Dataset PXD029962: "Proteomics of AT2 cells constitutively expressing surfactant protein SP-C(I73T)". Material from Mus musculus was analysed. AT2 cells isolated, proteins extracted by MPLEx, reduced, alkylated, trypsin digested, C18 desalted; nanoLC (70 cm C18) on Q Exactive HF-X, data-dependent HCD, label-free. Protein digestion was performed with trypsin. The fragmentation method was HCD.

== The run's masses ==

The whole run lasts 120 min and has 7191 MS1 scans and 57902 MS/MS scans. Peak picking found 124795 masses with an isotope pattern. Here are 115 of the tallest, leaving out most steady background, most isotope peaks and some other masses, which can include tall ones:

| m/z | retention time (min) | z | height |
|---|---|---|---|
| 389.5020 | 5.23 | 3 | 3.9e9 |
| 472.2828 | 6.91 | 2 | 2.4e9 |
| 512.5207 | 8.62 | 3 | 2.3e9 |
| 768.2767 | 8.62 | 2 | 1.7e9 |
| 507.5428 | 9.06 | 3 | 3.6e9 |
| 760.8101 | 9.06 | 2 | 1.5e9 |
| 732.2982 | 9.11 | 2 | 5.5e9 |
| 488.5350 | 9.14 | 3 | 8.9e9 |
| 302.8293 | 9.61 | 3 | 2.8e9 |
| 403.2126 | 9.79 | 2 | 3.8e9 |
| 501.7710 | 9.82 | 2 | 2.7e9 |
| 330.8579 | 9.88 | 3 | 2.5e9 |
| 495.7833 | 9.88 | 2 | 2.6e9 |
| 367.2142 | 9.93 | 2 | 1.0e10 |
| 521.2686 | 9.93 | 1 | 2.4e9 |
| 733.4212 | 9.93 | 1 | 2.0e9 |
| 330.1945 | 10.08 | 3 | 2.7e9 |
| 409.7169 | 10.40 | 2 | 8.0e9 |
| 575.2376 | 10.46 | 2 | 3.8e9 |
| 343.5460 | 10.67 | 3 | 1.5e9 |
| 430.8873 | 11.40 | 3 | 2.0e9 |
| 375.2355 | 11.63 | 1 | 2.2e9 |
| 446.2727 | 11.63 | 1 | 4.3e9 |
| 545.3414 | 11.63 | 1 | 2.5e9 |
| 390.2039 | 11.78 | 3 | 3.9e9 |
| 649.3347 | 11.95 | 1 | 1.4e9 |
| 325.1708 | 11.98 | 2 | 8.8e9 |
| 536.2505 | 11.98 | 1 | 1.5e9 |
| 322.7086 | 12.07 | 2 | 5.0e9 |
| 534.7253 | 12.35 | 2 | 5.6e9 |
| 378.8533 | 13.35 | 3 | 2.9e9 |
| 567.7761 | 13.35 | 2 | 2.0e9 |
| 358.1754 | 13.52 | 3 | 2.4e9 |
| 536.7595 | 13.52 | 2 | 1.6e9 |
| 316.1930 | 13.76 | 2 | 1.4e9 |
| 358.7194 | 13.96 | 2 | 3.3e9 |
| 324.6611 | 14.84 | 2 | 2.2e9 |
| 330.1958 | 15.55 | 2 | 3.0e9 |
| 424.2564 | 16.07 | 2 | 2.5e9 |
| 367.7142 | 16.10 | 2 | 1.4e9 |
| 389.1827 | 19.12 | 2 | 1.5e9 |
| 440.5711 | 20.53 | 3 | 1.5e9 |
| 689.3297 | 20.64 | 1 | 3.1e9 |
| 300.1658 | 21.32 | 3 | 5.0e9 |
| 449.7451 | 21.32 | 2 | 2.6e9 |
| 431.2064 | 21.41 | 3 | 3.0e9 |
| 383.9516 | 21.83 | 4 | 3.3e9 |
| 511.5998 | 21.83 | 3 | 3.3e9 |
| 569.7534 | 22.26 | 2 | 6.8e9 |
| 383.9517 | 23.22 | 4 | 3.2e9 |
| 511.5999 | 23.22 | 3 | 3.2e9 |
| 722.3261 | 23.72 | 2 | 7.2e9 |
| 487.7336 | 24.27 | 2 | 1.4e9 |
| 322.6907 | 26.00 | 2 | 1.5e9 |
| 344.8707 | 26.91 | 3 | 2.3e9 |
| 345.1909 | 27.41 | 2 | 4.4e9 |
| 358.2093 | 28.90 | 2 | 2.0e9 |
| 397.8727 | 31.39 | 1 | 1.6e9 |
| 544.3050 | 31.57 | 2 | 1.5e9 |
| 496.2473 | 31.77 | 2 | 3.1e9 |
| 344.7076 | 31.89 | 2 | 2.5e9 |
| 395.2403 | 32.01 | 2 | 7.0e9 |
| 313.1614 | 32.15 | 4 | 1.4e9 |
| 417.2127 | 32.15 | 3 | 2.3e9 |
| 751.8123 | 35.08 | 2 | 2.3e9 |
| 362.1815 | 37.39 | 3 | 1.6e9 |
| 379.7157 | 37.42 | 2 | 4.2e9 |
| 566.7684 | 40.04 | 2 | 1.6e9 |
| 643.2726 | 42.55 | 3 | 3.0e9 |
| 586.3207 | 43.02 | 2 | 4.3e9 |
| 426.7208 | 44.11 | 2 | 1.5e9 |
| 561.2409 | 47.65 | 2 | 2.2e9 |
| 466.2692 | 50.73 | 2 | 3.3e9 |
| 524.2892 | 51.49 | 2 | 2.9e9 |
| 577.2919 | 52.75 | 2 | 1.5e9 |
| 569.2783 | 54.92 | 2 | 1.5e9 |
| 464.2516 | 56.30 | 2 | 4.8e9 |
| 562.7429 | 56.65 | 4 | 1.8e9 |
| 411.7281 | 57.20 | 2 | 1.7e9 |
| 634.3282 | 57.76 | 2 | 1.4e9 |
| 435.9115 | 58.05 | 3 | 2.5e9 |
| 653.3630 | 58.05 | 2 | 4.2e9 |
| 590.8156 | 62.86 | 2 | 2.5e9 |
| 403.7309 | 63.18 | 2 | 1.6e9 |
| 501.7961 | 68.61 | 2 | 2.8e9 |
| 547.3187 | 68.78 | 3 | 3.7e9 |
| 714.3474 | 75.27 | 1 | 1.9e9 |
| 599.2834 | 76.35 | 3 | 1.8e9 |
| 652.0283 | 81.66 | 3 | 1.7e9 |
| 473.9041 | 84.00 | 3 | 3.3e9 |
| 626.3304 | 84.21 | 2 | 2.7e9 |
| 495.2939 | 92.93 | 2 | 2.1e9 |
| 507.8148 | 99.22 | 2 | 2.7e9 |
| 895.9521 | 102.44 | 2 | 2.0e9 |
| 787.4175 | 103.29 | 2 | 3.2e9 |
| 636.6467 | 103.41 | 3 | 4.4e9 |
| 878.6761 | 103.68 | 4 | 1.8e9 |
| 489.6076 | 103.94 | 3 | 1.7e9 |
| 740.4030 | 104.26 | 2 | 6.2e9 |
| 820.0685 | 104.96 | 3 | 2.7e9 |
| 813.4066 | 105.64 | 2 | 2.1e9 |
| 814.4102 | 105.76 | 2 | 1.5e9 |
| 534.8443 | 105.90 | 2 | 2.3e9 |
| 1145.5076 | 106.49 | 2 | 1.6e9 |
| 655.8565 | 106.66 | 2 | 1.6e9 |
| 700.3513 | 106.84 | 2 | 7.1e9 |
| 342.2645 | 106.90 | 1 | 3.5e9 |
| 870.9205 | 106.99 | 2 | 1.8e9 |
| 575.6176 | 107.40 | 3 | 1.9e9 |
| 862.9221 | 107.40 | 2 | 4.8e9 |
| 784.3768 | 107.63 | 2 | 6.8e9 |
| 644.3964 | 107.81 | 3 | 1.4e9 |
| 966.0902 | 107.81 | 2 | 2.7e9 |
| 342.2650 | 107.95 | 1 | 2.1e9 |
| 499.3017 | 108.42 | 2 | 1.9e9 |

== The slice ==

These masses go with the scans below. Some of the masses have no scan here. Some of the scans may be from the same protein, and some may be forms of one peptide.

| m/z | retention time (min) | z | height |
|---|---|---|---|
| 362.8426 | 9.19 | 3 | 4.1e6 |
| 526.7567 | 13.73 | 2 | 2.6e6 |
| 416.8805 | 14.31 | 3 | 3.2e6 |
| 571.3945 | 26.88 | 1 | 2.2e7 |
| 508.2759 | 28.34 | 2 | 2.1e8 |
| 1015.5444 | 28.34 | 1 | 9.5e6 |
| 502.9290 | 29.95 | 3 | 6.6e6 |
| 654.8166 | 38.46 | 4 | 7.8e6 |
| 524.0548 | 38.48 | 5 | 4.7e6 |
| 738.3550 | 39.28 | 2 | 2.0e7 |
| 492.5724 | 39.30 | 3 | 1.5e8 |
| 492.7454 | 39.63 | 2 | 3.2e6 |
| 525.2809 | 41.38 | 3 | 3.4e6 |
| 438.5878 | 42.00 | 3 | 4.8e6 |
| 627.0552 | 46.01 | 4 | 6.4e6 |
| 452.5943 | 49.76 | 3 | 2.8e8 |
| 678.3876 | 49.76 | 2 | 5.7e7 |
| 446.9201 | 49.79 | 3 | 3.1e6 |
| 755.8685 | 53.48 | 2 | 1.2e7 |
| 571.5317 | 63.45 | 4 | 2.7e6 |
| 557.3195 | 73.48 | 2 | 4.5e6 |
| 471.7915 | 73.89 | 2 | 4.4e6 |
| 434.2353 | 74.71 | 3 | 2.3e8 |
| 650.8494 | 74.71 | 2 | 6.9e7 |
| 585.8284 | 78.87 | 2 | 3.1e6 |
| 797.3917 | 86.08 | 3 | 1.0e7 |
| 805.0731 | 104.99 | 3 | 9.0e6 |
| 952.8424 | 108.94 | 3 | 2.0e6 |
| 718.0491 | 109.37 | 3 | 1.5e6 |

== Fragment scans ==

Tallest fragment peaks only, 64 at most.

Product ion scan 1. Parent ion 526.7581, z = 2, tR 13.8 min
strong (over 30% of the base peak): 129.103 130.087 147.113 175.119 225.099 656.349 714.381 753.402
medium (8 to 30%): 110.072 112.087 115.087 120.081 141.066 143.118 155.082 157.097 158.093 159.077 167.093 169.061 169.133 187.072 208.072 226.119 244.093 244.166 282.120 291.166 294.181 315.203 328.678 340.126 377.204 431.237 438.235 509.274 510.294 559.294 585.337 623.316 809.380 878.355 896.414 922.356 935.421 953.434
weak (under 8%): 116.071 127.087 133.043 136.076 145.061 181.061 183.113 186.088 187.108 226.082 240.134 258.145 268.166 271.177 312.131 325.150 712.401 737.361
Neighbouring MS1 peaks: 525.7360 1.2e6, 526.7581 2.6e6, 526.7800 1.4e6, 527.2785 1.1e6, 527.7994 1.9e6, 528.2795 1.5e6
Fragment ions: y1 at 147.113, y2 at 294.181, y4 at 509.274, y5 at 623.316, y7 at 809.380, y8 at 896.414, y9 at 953.434, b2 at 157.097, y1-NH3 at 130.087, y9-H2O at 935.421, b3-H2O at 226.119, a2 at 129.103, F immonium at 120.081
Candidates:
1. VGSGENNTFK (high)

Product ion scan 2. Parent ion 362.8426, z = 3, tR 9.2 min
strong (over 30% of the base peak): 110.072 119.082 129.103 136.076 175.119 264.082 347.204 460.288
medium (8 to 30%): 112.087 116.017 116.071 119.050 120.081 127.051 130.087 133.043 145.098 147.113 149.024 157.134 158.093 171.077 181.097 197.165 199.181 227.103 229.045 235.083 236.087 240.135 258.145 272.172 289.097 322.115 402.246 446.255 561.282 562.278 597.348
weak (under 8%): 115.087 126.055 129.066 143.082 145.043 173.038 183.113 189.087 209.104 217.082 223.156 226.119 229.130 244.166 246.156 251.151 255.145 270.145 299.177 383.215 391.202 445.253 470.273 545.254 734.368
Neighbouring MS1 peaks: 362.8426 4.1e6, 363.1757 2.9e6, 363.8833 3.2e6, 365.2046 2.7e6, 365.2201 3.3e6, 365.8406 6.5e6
Fragment ions: y1 at 175.119, y2 at 246.156, y3 at 347.204, y4 at 460.288, y5 at 597.348, y5^2 at 299.177, b3 at 289.097, y1-NH3 at 158.093, y2-NH3 at 229.130, y7-NH3^2 at 391.202, a1 at 133.043, H immonium at 110.072, R-NH3 immonium at 112.087
Candidates:
1. C(cam)GASNHLTAR (high)

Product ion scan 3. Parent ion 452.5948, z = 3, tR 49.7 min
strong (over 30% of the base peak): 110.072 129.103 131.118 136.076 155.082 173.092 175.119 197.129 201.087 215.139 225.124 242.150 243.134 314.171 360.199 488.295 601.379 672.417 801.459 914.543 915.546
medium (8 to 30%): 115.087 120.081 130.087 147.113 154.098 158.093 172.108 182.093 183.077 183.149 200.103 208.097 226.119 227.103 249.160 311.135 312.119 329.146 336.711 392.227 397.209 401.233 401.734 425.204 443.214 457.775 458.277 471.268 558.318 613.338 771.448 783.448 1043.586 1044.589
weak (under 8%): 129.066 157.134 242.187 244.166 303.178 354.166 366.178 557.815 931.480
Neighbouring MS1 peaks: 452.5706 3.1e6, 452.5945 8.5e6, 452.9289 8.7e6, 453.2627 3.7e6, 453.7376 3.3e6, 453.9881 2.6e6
Fragment ions: y1 at 175.119, y2 at 303.178, y3 at 360.199, y4 at 488.295, y5 at 601.379, y6 at 672.417, y6^2 at 336.711, y7 at 801.459, y7^2 at 401.233, y8 at 914.543, y8^2 at 457.775, y9 at 1043.586, y10^2 at 557.815, b2 at 242.150, y1-NH3 at 158.093, y4-NH3 at 471.268, y7-H2O at 783.448, y7-H2O^2 at 392.227, b2-NH3 at 225.124, b4-NH3 at 425.204, internal-QA-CO at 172.108, internal-AE-CO at 173.092, internal-AE-H2O at 183.077, internal-QA at 200.103, internal-AE at 201.087, internal-EI-CO at 215.139, internal-LK at 242.187, internal-EI at 243.134, internal-QAE-H2O at 311.135, internal-AEI at 314.171, internal-QAE at 329.146, internal-AEIE at 443.214, y8^2+i at 458.277
Candidates:
1. LQAEIEALKGQR (high)

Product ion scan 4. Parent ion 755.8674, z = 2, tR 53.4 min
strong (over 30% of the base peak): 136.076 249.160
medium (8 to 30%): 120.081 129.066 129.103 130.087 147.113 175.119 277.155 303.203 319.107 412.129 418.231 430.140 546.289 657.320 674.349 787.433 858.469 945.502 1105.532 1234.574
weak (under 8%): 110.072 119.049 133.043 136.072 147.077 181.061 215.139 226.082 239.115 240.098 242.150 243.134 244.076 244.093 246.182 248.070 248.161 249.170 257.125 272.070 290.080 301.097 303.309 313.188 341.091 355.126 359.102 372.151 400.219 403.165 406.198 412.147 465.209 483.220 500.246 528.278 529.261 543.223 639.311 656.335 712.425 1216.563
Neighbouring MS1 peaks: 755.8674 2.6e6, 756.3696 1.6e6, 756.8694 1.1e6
Fragment ions: y1 at 147.113, y2 at 246.182, y3 at 303.203, y4 at 418.231, y5 at 546.289, y6 at 674.349, y7 at 787.433, y8 at 858.469, y9 at 945.502, y10 at 1105.532, y11 at 1234.574, b2 at 277.155, b3 at 406.198, y1-H2O at 129.103, y1-NH3 at 130.087, y4-H2O at 400.219, y5-H2O at 528.278, y5-NH3 at 529.261, y6-H2O at 656.335, y6-NH3 at 657.320, y11-H2O at 1216.563, a2 at 249.160, internal-LE-CO at 215.139, internal-LQ at 242.150, internal-LE at 243.134, internal-QD at 244.093, internal-C(cam)S at 248.070, internal-QQ at 257.125, internal-EC(cam)-H2O at 272.070, internal-EC(cam) at 290.080, internal-C(cam)SA-H2O at 301.097, internal-ALQ at 313.188, internal-C(cam)SA at 319.107, internal-QQD at 372.151, internal-LEC(cam) at 403.165, C(cam) immonium at 133.043, Y immonium at 136.076
Candidates:
1. YLEC(cam)SALQQDGVK (high)

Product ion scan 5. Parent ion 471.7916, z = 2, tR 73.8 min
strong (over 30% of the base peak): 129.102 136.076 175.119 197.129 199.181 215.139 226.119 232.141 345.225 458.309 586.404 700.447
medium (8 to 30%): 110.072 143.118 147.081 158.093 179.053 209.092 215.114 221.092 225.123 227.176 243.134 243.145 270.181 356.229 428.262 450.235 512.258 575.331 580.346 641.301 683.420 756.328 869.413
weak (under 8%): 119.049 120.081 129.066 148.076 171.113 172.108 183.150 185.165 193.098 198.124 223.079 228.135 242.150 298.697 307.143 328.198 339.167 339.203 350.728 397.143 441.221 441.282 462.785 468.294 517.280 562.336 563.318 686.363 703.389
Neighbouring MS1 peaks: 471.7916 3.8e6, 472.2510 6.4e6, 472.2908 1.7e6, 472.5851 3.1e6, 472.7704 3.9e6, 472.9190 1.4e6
Fragment ions: y1 at 175.119, y2 at 232.141, y3 at 345.225, y4 at 458.309, y5 at 586.404, y6 at 700.447, y6^2 at 350.728, b2 at 243.134, y1-NH3 at 158.093, y2-NH3 at 215.114, y3-NH3 at 328.198, y4-NH3 at 441.282, y6-NH3 at 683.420, b2-H2O at 225.123, b3-H2O at 339.167, b5-H2O at 580.346, a2 at 215.139, p-H2O^2 at 462.785, internal-LG-CO at 143.118, internal-LG at 171.113, internal-LL-CO at 199.181, internal-LL at 227.176, internal-LN at 228.135, internal-NK at 243.145, internal-LNK at 356.229
Candidates:
1. ELNKLLGR (high)

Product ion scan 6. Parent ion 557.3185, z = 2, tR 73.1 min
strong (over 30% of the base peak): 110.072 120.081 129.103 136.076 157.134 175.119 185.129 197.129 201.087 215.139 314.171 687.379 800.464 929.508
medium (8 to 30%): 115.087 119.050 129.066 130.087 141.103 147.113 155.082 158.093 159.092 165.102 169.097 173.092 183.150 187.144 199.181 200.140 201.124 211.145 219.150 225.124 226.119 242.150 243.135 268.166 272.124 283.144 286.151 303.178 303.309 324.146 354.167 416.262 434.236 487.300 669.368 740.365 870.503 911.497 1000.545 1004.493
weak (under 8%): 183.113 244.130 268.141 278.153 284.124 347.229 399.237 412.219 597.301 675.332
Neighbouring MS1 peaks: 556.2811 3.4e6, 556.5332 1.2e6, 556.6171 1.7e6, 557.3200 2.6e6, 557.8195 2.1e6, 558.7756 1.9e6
Fragment ions: y1 at 175.119, y2 at 303.178, y3 at 416.262, y4 at 487.300, y6 at 687.379, y7 at 800.464, y8 at 929.508, y9 at 1000.545, b2 at 185.129, b3 at 314.171, y1-NH3 at 158.093, y2-NH3 at 286.151, y3-NH3 at 399.237, y6-H2O at 669.368, y8-H2O at 911.497, a2 at 157.134, internal-AE-CO at 173.092, internal-AE at 201.087, internal-EL-CO at 215.139, internal-EL-H2O at 225.124, internal-LQ at 242.150, internal-EL at 243.135, internal-EAA at 272.124
Candidates:
1. LAELEAALQR (high)

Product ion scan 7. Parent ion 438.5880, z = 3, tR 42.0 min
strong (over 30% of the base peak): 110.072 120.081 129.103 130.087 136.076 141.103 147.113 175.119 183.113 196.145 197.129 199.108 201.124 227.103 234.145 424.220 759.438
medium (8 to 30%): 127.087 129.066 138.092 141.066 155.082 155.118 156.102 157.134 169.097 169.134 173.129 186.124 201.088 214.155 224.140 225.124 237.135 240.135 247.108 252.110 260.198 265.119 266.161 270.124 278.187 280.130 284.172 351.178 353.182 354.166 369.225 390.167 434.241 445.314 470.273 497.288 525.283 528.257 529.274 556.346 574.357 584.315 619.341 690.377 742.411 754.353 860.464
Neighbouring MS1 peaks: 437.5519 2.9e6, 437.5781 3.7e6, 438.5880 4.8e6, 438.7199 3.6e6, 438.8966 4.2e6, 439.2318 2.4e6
Fragment ions: y1 at 147.113, y2 at 260.198, y3 at 445.314, y4 at 574.357, y6 at 759.438, y1-H2O at 129.103, y1-NH3 at 130.087, y4-H2O at 556.346, y6-NH3 at 742.411, b2-H2O at 224.140, b2-NH3 at 225.124, b3-H2O at 353.182, b3-NH3 at 354.166, b4-H2O at 424.220, a2 at 214.155
Candidates:
1. QLEALGQEK(cam)LK (medium)

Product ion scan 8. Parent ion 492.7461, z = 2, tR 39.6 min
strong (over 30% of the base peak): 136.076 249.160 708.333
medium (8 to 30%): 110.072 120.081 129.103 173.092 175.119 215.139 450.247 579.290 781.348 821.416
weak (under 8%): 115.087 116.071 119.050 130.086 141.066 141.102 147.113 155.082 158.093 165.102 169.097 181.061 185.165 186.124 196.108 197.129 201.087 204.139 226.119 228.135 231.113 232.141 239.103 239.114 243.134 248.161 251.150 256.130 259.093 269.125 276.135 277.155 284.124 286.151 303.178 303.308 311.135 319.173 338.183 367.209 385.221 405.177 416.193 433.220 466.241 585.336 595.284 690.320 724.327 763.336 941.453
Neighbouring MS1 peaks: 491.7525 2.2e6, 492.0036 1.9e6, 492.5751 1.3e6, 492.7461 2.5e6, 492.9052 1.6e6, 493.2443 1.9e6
Fragment ions: y1 at 175.119, y2 at 303.178, y3 at 450.247, y4 at 579.290, y5 at 708.333, y6 at 821.416, b2 at 277.155, y1-NH3 at 158.093, y2-NH3 at 286.151, y3-NH3 at 433.220, y5-H2O at 690.320, a2 at 249.160, internal-IE-CO at 215.139, internal-IE at 243.134, internal-EE at 259.093, internal-FQ at 276.135, internal-EFQ at 405.177, F immonium at 120.081, Y immonium at 136.076
Candidates:
1. YIEEFQR (high)

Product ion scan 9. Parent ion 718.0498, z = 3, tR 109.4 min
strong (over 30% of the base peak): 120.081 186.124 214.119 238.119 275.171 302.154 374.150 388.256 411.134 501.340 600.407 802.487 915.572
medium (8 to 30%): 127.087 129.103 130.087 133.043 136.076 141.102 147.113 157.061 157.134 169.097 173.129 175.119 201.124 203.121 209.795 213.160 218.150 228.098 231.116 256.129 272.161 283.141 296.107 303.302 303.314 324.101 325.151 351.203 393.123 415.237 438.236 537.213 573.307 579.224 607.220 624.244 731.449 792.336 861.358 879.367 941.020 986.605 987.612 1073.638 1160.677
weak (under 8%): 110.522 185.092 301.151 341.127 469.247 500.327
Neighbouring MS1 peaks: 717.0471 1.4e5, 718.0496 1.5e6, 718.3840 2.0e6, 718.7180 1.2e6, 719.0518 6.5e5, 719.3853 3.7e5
Fragment ions: y1 at 147.113, y2 at 218.150, y3 at 275.171, y4 at 388.256, y5 at 501.340, y6 at 600.407, y7 at 731.449, y8 at 802.487, y9 at 915.572, y10 at 986.605, y11 at 1073.638, y12 at 1160.677, b2 at 214.119, b3 at 374.150, b4 at 537.213, b5 at 624.244, b7 at 792.336, b8 at 879.367, y1-H2O at 129.103, y1-NH3 at 130.087, y2-NH3 at 201.124, b5-NH3 at 607.220, b8-H2O at 861.358, a2 at 186.124, internal-PA-CO at 141.102, internal-PA at 169.097, internal-SP at 185.092, internal-MV-CO at 203.121, internal-VL at 213.160, internal-MV at 231.116, internal-SPA-H2O at 238.119, internal-SPA at 256.129, internal-ASI at 272.161, internal-C(cam)Y-CO at 296.107, internal-AMV at 302.154, internal-C(cam)Y at 324.101, internal-C(cam)YS-H2O at 393.123, internal-C(cam)YS at 411.134, internal-LAMV at 415.237, C(cam) immonium at 133.043, Y immonium at 136.076, y10+i at 987.612
Candidates:
1. NVC(cam)YSPASISSALAMVLLGAK (fairly high)

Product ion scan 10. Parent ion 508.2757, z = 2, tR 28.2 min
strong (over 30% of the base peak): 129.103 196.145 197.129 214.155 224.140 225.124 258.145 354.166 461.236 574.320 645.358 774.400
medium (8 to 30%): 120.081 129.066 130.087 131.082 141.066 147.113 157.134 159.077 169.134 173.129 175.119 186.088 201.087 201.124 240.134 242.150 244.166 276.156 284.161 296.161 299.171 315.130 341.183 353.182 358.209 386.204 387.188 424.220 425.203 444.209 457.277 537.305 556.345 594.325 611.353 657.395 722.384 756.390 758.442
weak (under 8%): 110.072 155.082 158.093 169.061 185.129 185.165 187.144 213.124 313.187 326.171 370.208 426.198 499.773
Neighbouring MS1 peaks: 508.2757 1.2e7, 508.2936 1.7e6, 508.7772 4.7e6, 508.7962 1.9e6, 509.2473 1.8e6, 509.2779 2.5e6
Fragment ions: y1 at 147.113, y2 at 276.156, y4 at 461.236, y5 at 574.320, y6 at 645.358, y7 at 774.400, b2 at 242.150, y1-H2O at 129.103, y1-NH3 at 130.087, y2-H2O at 258.145, y3-H2O at 386.204, y3-NH3 at 387.188, y4-NH3 at 444.209, y7-H2O at 756.390, b2-H2O at 224.140, b2-NH3 at 225.124, b3-H2O at 353.182, b3-NH3 at 354.166, b4-H2O at 424.220, b4-NH3 at 425.203, b5-H2O at 537.305, b6-H2O at 594.325, b7-H2O at 722.384, a2 at 214.155, internal-AL-CO at 157.134, internal-GQ-CO at 158.093, internal-AL at 185.129, internal-GQ at 186.088, internal-EA at 201.087, internal-LGQ at 299.171, internal-GQE at 315.130, internal-ALGQ at 370.208
Candidates:
1. QLEALGQEK (high)
Likely interfering peptide: SAVTTVVNPK [z=2] - b2 at 159.077, y2 at 244.166, y3 at 358.209, y4 at 457.277, y5 at 556.345, y6 at 657.395, y7 at 758.442

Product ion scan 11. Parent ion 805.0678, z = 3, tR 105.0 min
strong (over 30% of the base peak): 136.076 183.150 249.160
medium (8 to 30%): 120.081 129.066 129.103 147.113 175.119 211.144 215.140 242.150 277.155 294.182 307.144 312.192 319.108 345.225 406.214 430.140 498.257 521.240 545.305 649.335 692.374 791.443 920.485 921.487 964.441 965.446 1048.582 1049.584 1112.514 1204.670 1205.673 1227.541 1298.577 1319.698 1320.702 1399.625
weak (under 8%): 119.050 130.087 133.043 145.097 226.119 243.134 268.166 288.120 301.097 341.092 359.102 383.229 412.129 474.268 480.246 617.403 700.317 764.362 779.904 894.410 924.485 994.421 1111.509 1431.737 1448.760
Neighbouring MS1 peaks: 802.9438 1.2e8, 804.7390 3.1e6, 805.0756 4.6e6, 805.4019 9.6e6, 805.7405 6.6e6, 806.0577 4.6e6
Fragment ions: y1 at 175.119, y3 at 345.225, y4 at 474.268, y5 at 545.305, y6 at 692.374, y7 at 791.443, y8 at 920.485, y9 at 1048.582, y11 at 1204.670, y12 at 1319.698, b2 at 277.155, b8 at 965.446, y14-NH3^2 at 779.904, a2 at 249.160, internal-LE-CO at 215.140, internal-LQ at 242.150, internal-LE at 243.134, internal-C(cam)SA-H2O at 301.097, internal-C(cam)SA at 319.108, F immonium at 120.081, C(cam) immonium at 133.043, Y immonium at 136.076, y8+i at 921.487, y9+i at 1049.584, y11+i at 1205.673, y12+i at 1320.702
Candidates:
1. YLEC(cam)SALQQDGVKEVFAEAVR at M+1 (low)
2. YLEC(cam)SALQQ(deam)DGVKEVFAEAVR (low)
3. YLEC(cam)SALQ(deam)QDGVKEVFAEAVR (very low)

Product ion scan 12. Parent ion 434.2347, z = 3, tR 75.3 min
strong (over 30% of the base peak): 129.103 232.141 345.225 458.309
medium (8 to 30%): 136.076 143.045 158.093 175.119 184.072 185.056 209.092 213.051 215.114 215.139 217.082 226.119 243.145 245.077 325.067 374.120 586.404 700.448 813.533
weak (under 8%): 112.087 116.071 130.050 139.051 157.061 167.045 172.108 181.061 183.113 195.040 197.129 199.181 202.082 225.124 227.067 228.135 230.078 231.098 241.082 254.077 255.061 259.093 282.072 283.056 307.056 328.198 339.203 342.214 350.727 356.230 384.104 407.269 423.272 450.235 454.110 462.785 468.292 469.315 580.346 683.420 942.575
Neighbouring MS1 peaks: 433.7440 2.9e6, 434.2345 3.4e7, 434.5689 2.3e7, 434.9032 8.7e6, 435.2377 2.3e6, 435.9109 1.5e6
Compared with scan 5, this peptide measures about 358.11 Da heavier. The peaks in common include scan 5's y1, y2, y3, y4, y5, y6 and y6^2.
Fragment ions: y1 at 175.119, y2 at 232.141, y3 at 345.225, y4 at 458.309, y5 at 586.404, y6 at 700.448, y6^2 at 350.727, y7 at 813.533, y7^2 at 407.269, y8 at 942.575, b2 at 230.078, y1-NH3 at 158.093, y2-NH3 at 215.114, y3-NH3 at 328.198, y6-NH3 at 683.420, y6-NH3^2 at 342.214, y8-H2O^2 at 462.785, b2-NH3 at 213.051, a2 at 202.082, internal-DE-CO at 217.082, internal-DE-H2O at 227.067, internal-LN at 228.135, internal-EE-CO at 231.098, internal-EE-H2O at 241.082, internal-NK at 243.145, internal-DE at 245.077, internal-EE at 259.093, internal-LNK at 356.230, internal-DEE at 374.120, internal-LNKL at 469.315, R-NH3 immonium at 112.087
Candidates:
1. NDEELNKLLGR (high)

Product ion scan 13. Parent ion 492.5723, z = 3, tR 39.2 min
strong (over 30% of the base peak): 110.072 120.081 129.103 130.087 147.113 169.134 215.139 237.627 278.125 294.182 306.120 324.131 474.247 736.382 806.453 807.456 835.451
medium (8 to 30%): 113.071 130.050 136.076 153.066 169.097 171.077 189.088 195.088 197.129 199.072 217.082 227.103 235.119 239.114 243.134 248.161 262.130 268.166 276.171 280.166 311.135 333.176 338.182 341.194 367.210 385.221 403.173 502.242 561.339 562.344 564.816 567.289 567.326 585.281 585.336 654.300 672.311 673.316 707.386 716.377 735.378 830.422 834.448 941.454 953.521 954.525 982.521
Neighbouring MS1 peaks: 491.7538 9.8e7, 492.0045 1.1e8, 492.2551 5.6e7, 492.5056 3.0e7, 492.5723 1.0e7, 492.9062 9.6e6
Fragment ions: y1 at 147.113, y2 at 248.161, y3 at 385.221, y5 at 585.336, y6 at 716.377, y7 at 830.422, b2 at 243.134, y1-H2O at 129.103, y1-NH3 at 130.087, y3-H2O at 367.210, y5-H2O at 567.326, y8-NH3 at 941.454, a2 at 215.139, internal-SIH at 338.182, H immonium at 110.072
Candidates:
1. LESGMQNMSIHTK (high)

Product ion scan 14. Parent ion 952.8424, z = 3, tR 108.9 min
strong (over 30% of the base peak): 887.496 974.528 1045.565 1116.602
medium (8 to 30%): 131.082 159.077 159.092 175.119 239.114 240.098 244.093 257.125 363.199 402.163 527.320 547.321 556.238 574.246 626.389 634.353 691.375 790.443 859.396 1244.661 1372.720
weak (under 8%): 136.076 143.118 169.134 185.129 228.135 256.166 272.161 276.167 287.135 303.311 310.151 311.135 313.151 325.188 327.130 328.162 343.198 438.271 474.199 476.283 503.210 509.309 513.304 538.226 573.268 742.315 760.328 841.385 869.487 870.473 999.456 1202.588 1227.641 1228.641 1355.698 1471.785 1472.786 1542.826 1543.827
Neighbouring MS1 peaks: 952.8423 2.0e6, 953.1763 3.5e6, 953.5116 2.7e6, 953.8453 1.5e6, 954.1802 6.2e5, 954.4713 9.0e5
Fragment ions: y1 at 175.119, y2 at 276.167, y3 at 363.199, y4 at 476.283, y5 at 547.321, y6 at 634.353, y7 at 691.375, y8 at 790.443, y9 at 887.496, y10 at 974.528, y11 at 1045.565, y12 at 1116.602, y13 at 1244.661, y14 at 1372.720, y15 at 1471.785, y16 at 1542.826, b2 at 159.077, b3 at 287.135, b4 at 402.163, b5 at 503.210, b6 at 574.246, b7 at 760.328, b8 at 859.396, y9-H2O at 869.487, y9-NH3 at 870.473, y13-NH3 at 1227.641, y14-NH3 at 1355.698, b6-H2O at 556.238, b7-H2O at 742.315, b8-H2O at 841.385, b10-H2O at 999.456, a2 at 131.082, internal-AL at 185.129, internal-VQ at 228.135, internal-QD at 244.093, internal-ALA at 256.166, internal-QQ at 257.125, internal-SAL at 272.161, internal-QQA at 328.162, internal-SALA at 343.198, internal-DTAW at 474.199, W immonium at 159.092, y13-NH3+i at 1228.641, y15+i at 1472.786, y16+i at 1543.827
Candidates:
1. SAQDTAWVSALALAVQQAASPVGSALSTR (fairly high)

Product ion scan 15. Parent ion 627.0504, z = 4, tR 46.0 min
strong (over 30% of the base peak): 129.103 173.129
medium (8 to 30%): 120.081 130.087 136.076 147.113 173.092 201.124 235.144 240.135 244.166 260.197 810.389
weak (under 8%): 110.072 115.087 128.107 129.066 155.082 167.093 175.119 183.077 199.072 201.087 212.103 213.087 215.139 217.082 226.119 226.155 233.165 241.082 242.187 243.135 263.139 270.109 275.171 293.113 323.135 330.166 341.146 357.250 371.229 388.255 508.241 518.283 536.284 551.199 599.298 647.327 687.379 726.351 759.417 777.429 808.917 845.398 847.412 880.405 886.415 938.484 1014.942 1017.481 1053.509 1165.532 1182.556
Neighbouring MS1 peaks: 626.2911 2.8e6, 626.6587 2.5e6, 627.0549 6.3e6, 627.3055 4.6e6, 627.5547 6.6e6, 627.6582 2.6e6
Fragment ions: -
Candidates: none found

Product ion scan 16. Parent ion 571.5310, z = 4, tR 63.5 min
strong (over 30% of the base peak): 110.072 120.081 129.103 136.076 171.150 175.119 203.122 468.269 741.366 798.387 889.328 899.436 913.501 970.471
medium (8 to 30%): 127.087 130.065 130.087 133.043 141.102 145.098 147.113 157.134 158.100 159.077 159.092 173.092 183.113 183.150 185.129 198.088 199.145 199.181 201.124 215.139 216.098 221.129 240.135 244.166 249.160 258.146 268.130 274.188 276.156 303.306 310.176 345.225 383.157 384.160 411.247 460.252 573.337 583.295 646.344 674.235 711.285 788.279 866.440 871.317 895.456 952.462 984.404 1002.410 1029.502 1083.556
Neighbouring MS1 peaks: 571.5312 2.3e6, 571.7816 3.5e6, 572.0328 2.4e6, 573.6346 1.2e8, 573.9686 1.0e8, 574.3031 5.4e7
Fragment ions: y1 at 175.119, y2 at 274.188, y3 at 411.247, y4 at 468.269, y5 at 583.295, y7 at 741.366, y8 at 798.387, y9 at 899.436, y10 at 970.471, y11 at 1083.556, b2 at 199.145, y10-H2O at 952.462, a2 at 171.150, internal-AT-CO at 145.098, internal-LA-CO at 157.134, internal-TG at 159.077, internal-AT at 173.092, internal-LA at 185.129, internal-NT-H2O at 198.088, internal-TL at 215.139, internal-NT at 216.098, H immonium at 110.072, F immonium at 120.081, C(cam) immonium at 133.043
Candidates:
1. VVC(cam)FNHDNTLLATGGTDGHVR (high)

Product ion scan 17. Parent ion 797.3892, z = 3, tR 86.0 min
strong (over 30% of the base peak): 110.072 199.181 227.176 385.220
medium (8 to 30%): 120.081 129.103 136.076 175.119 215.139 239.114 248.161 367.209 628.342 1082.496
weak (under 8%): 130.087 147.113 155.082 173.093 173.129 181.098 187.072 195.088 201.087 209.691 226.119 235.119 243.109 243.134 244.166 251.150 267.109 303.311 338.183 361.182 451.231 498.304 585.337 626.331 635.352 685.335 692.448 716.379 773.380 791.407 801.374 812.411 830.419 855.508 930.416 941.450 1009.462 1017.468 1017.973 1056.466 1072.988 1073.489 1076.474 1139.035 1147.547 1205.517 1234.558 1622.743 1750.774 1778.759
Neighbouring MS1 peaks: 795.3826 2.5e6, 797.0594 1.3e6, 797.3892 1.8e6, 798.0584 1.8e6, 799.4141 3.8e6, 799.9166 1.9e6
Compared with scan 13, this peptide measures about 914.45 Da heavier. Shared peaks include scan 13's y1, y2, y3, y5, y6 and y7.
Fragment ions: y1 at 147.113, y2 at 248.161, y3 at 385.220, y4 at 498.304, y5 at 585.337, y6 at 716.379, y7 at 830.419, y11 at 1234.558, y18^2 at 1017.973, y19^2 at 1082.496, y20^2 at 1139.035, b2 at 227.176, y1-H2O at 129.103, y1-NH3 at 130.087, y3-H2O at 367.209, y7-H2O at 812.411, y8-H2O at 941.450, y18-NH3^2 at 1009.462, a2 at 199.181, internal-EG at 187.072, internal-LE-CO at 215.139, internal-HT at 239.114, internal-LE at 243.134, internal-IH at 251.150, internal-SIH at 338.183, H immonium at 110.072
Candidates:
1. LLEGEESRLESGMQ(deam)NMSIHTK (medium)
2. LLEGEESRLESGMQNMSIHTK at M+1 (very low)

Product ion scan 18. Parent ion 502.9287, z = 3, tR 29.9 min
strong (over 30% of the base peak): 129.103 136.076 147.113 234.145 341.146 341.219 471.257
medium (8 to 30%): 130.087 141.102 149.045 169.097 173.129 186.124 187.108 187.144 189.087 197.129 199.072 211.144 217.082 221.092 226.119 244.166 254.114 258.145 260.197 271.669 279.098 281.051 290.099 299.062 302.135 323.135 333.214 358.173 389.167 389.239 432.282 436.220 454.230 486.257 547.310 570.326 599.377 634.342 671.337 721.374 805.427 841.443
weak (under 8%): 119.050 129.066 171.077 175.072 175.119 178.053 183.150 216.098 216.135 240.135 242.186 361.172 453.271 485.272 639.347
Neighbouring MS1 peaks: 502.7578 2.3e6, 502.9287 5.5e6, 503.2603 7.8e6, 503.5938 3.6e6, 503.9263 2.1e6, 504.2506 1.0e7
Fragment ions: y1 at 147.113, y2 at 234.145, y3 at 333.214, y4 at 432.282, y5 at 547.310, y6 at 634.342, y7 at 721.374, b3 at 358.173, b4 at 471.257, b5 at 570.326, y1-H2O at 129.103, y1-NH3 at 130.087, y2-H2O at 216.135, b3-NH3 at 341.146, b3-NH3^2 at 171.077, b4-NH3 at 454.230, b6-H2O at 639.347, internal-SSD at 290.099, internal-SDV at 302.135, internal-SSDV at 389.167
Candidates:
1. DGK(cam)LVSESSDVVSK (low)
2. (cam)-DGKLVSESSDVVSK (very low)

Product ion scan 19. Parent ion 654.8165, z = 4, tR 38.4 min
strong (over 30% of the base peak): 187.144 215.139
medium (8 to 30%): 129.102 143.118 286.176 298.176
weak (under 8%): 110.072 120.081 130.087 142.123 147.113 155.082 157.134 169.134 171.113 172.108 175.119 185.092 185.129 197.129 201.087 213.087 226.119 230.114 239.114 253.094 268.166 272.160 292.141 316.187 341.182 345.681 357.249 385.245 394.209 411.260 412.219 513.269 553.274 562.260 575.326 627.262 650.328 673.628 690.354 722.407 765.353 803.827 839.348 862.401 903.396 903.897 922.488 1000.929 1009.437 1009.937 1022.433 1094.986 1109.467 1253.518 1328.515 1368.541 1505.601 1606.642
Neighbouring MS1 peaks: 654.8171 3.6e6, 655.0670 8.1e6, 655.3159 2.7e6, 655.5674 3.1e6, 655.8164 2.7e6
Fragment ions: y1 at 147.113, y5 at 575.326, y6 at 690.354, y6^2 at 345.681, y8 at 862.401, y9 at 1022.433, y10 at 1109.467, y12 at 1253.518, y12^2 at 627.262, y13 at 1368.541, y14 at 1505.601, y15 at 1606.642, y15^2 at 803.827, y16^2 at 839.348, y17^2 at 903.396, y19^2 at 1009.437, b2 at 215.139, b3 at 316.187, y1-H2O at 129.102, y1-NH3 at 130.087, y19-NH3^2 at 1000.929, b2-H2O at 197.129, b3-H2O at 298.176, b4-H2O at 411.260, a2 at 187.144, internal-AV-CO at 143.118, internal-IA-CO at 157.134, internal-AV at 171.113, internal-PD-CO at 185.092, internal-IA at 185.129, internal-PD at 213.087, internal-TH at 239.114, internal-HD at 253.094, internal-AVP at 268.166, internal-TIA at 286.176, internal-PDK at 341.182, internal-TIAV at 385.245, internal-PDKA at 412.219, internal-PDKAT at 513.269, internal-PDKATH at 650.328, H immonium at 110.072, y17^2+i at 903.897, y19^2+i at 1009.937
Candidates:
1. TITIAVPDKATHDGSSC(cam)GDDRNSAK (high)

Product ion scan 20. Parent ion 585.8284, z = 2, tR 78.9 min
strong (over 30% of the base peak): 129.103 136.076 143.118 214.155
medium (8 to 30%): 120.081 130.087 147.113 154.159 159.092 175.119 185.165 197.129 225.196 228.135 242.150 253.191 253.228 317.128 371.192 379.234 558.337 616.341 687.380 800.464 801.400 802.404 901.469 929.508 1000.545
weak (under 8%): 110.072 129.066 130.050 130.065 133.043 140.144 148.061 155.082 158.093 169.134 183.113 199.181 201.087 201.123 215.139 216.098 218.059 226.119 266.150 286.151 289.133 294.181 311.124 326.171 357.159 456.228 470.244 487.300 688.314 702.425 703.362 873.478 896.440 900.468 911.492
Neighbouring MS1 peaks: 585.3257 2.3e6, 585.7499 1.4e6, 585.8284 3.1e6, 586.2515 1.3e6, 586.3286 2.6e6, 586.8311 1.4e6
Compared with scan 6, the neutral mass is about 57.02 Da heavier. Shared peaks include that scan's y1, y4, y6, y7, y8 and y9. Moved by the same mass: scan 6's b2 to 242.150, b3 to 371.192.
Fragment ions: y1 at 175.119, y4 at 487.300, y5 at 558.337, y6 at 687.380, y7 at 800.464, y8 at 929.508, y9 at 1000.545, b2 at 242.150, b3 at 371.192, y1-NH3 at 158.093, y2-NH3 at 286.151, y8-H2O at 911.492, a1 at 143.118, a2 at 214.155
Candidates:
1. (cam)-LAELEAALQR (medium)

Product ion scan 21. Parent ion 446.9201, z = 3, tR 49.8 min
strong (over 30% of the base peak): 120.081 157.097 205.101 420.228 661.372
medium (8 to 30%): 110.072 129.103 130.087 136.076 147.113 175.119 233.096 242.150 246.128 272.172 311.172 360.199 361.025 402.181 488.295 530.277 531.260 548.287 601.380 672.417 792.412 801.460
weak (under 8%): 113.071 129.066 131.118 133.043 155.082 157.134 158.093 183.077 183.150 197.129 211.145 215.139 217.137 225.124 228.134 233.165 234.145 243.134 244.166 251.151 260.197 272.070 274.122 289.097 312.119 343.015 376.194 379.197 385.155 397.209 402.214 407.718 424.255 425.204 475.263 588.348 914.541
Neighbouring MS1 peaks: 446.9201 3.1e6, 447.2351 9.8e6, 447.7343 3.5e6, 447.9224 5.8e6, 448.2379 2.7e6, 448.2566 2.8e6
Fragment ions: -
Candidates: no confident match

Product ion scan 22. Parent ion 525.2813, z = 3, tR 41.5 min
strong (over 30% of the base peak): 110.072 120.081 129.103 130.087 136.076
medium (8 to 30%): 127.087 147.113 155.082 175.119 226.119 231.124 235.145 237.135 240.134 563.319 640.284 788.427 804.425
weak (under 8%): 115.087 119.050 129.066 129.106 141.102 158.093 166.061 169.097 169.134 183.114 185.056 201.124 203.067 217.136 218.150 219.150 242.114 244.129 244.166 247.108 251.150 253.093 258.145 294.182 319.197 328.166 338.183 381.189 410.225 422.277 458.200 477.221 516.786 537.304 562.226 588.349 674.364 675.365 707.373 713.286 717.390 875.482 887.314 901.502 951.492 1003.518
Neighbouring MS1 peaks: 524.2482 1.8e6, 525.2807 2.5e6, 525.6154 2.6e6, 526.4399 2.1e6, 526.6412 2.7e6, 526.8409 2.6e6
Fragment ions: -
Candidates: not identified

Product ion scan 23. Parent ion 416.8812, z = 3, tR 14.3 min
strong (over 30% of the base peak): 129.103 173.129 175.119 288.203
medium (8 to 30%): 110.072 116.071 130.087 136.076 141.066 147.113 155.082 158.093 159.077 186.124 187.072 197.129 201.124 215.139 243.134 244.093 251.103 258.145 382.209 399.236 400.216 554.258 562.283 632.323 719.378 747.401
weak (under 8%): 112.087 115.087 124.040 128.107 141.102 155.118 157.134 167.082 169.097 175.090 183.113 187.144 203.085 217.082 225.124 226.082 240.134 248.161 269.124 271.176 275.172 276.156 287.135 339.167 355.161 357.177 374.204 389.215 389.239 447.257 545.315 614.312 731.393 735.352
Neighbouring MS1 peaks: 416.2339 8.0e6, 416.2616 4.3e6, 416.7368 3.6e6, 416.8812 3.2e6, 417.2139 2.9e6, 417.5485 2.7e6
Fragment ions: y1 at 147.113, y2 at 248.161, y4 at 447.257, y5 at 562.283, y6 at 747.401, y6^2 at 374.204, b2 at 187.072, y1-H2O at 129.103, y1-NH3 at 130.087, y2-NH3^2 at 116.071, a2 at 159.077
Candidates:
1. GEMAIK(cam)DAQTK (low)

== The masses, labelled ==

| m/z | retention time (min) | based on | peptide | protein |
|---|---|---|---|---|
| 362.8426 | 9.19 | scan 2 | C(cam)GASNHLTAR | Dzank1 |
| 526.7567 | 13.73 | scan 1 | VGSGENNTFK | Dzank1 |
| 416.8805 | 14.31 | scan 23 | GEMAIK(cam)DAQTK (only a guess) | Krt8 (or a close relative), if the peptide is right |
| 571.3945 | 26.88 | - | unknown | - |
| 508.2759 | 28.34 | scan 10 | QLEALGQEK | Krt8 (or a close relative) |
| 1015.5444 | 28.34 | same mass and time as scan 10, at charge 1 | QLEALGQEK | Krt8 (or a close relative) |
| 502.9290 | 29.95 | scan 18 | DGK(cam)LVSESSDVVSK (uncertain) | Krt8 (or a close relative), if the peptide is right |
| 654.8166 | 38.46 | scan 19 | TITIAVPDKATHDGSSC(cam)GDDRNSAK | Lamp2 |
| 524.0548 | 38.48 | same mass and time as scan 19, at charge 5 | TITIAVPDKATHDGSSC(cam)GDDRNSAK | Lamp2 |
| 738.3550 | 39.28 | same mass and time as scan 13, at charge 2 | LESGMQNMSIHTK | Krt8 (or a close relative) |
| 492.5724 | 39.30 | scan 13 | LESGMQNMSIHTK | Krt8 (or a close relative) |
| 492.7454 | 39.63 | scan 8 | YIEEFQR | Mns1 |
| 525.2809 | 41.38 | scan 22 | unknown | - |
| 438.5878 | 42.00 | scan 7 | QLEALGQEK(cam)LK (uncertain) | Krt8 (or a close relative), if the peptide is right |
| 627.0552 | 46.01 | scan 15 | unknown | - |
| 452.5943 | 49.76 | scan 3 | LQAEIEALKGQR | Krt8 (or a close relative) |
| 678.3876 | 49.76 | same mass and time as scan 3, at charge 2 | LQAEIEALKGQR | Krt8 (or a close relative) |
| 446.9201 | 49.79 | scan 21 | unknown | - |
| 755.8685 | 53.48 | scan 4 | YLEC(cam)SALQQDGVK | Rhog |
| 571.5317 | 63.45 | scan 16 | VVC(cam)FNHDNTLLATGGTDGHVR | Preb |
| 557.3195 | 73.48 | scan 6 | LAELEAALQR | Krt8 (or a close relative) |
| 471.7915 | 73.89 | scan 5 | ELNKLLGR | H2ac4 (or a close relative) |
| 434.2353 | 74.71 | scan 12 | NDEELNKLLGR | H2ac4 (or a close relative) |
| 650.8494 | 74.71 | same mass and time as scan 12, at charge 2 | NDEELNKLLGR | H2ac4 (or a close relative) |
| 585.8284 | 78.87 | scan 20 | (cam)-LAELEAALQR (uncertain) | Krt8 (or a close relative), if the peptide is right |
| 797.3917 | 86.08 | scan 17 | LLEGEESRLESGMQ(deam)NMSIHTK (uncertain) | Krt8 (or a close relative) |
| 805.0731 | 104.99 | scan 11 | YLEC(cam)SALQQDGVKEVFAEAVR at M+1 (modification uncertain) | Rhog |
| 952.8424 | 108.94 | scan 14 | SAQDTAWVSALALAVQQAASPVGSALSTR | Slc16a11 |
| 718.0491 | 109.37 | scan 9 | NVC(cam)YSPASISSALAMVLLGAK | Serpinb9 |

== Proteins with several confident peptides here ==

- Scans 1 and 2: 2 peptides of Double zinc ribbon and ankyrin repeat-containing protein 1 (Dzank1, Q8C008). These scans cover residues 58-67 and 392-401 of its 778 residues.
- Scans 3, 6, 10, 13 and 17: 5 peptides of Keratin, type II cytoskeletal 8 (Krt8, P11679). These scans cover residues 156-164, 323-334, 359-368 and 400-420 of its 490 residues. Scans 7, 18, 20 and 23 may belong here too.
- Scans 4 and 11: 2 peptides of Rho-related GTP-binding protein RhoG (Rhog, P84096). These scans cover residues 154-174 of its 191 residues.
- Scans 5 and 12: 2 peptides of Histone H2A type 1-B (H2ac4, C0HKE1). These scans cover residues 90-100 of its 130 residues. Each could also come from a close relative.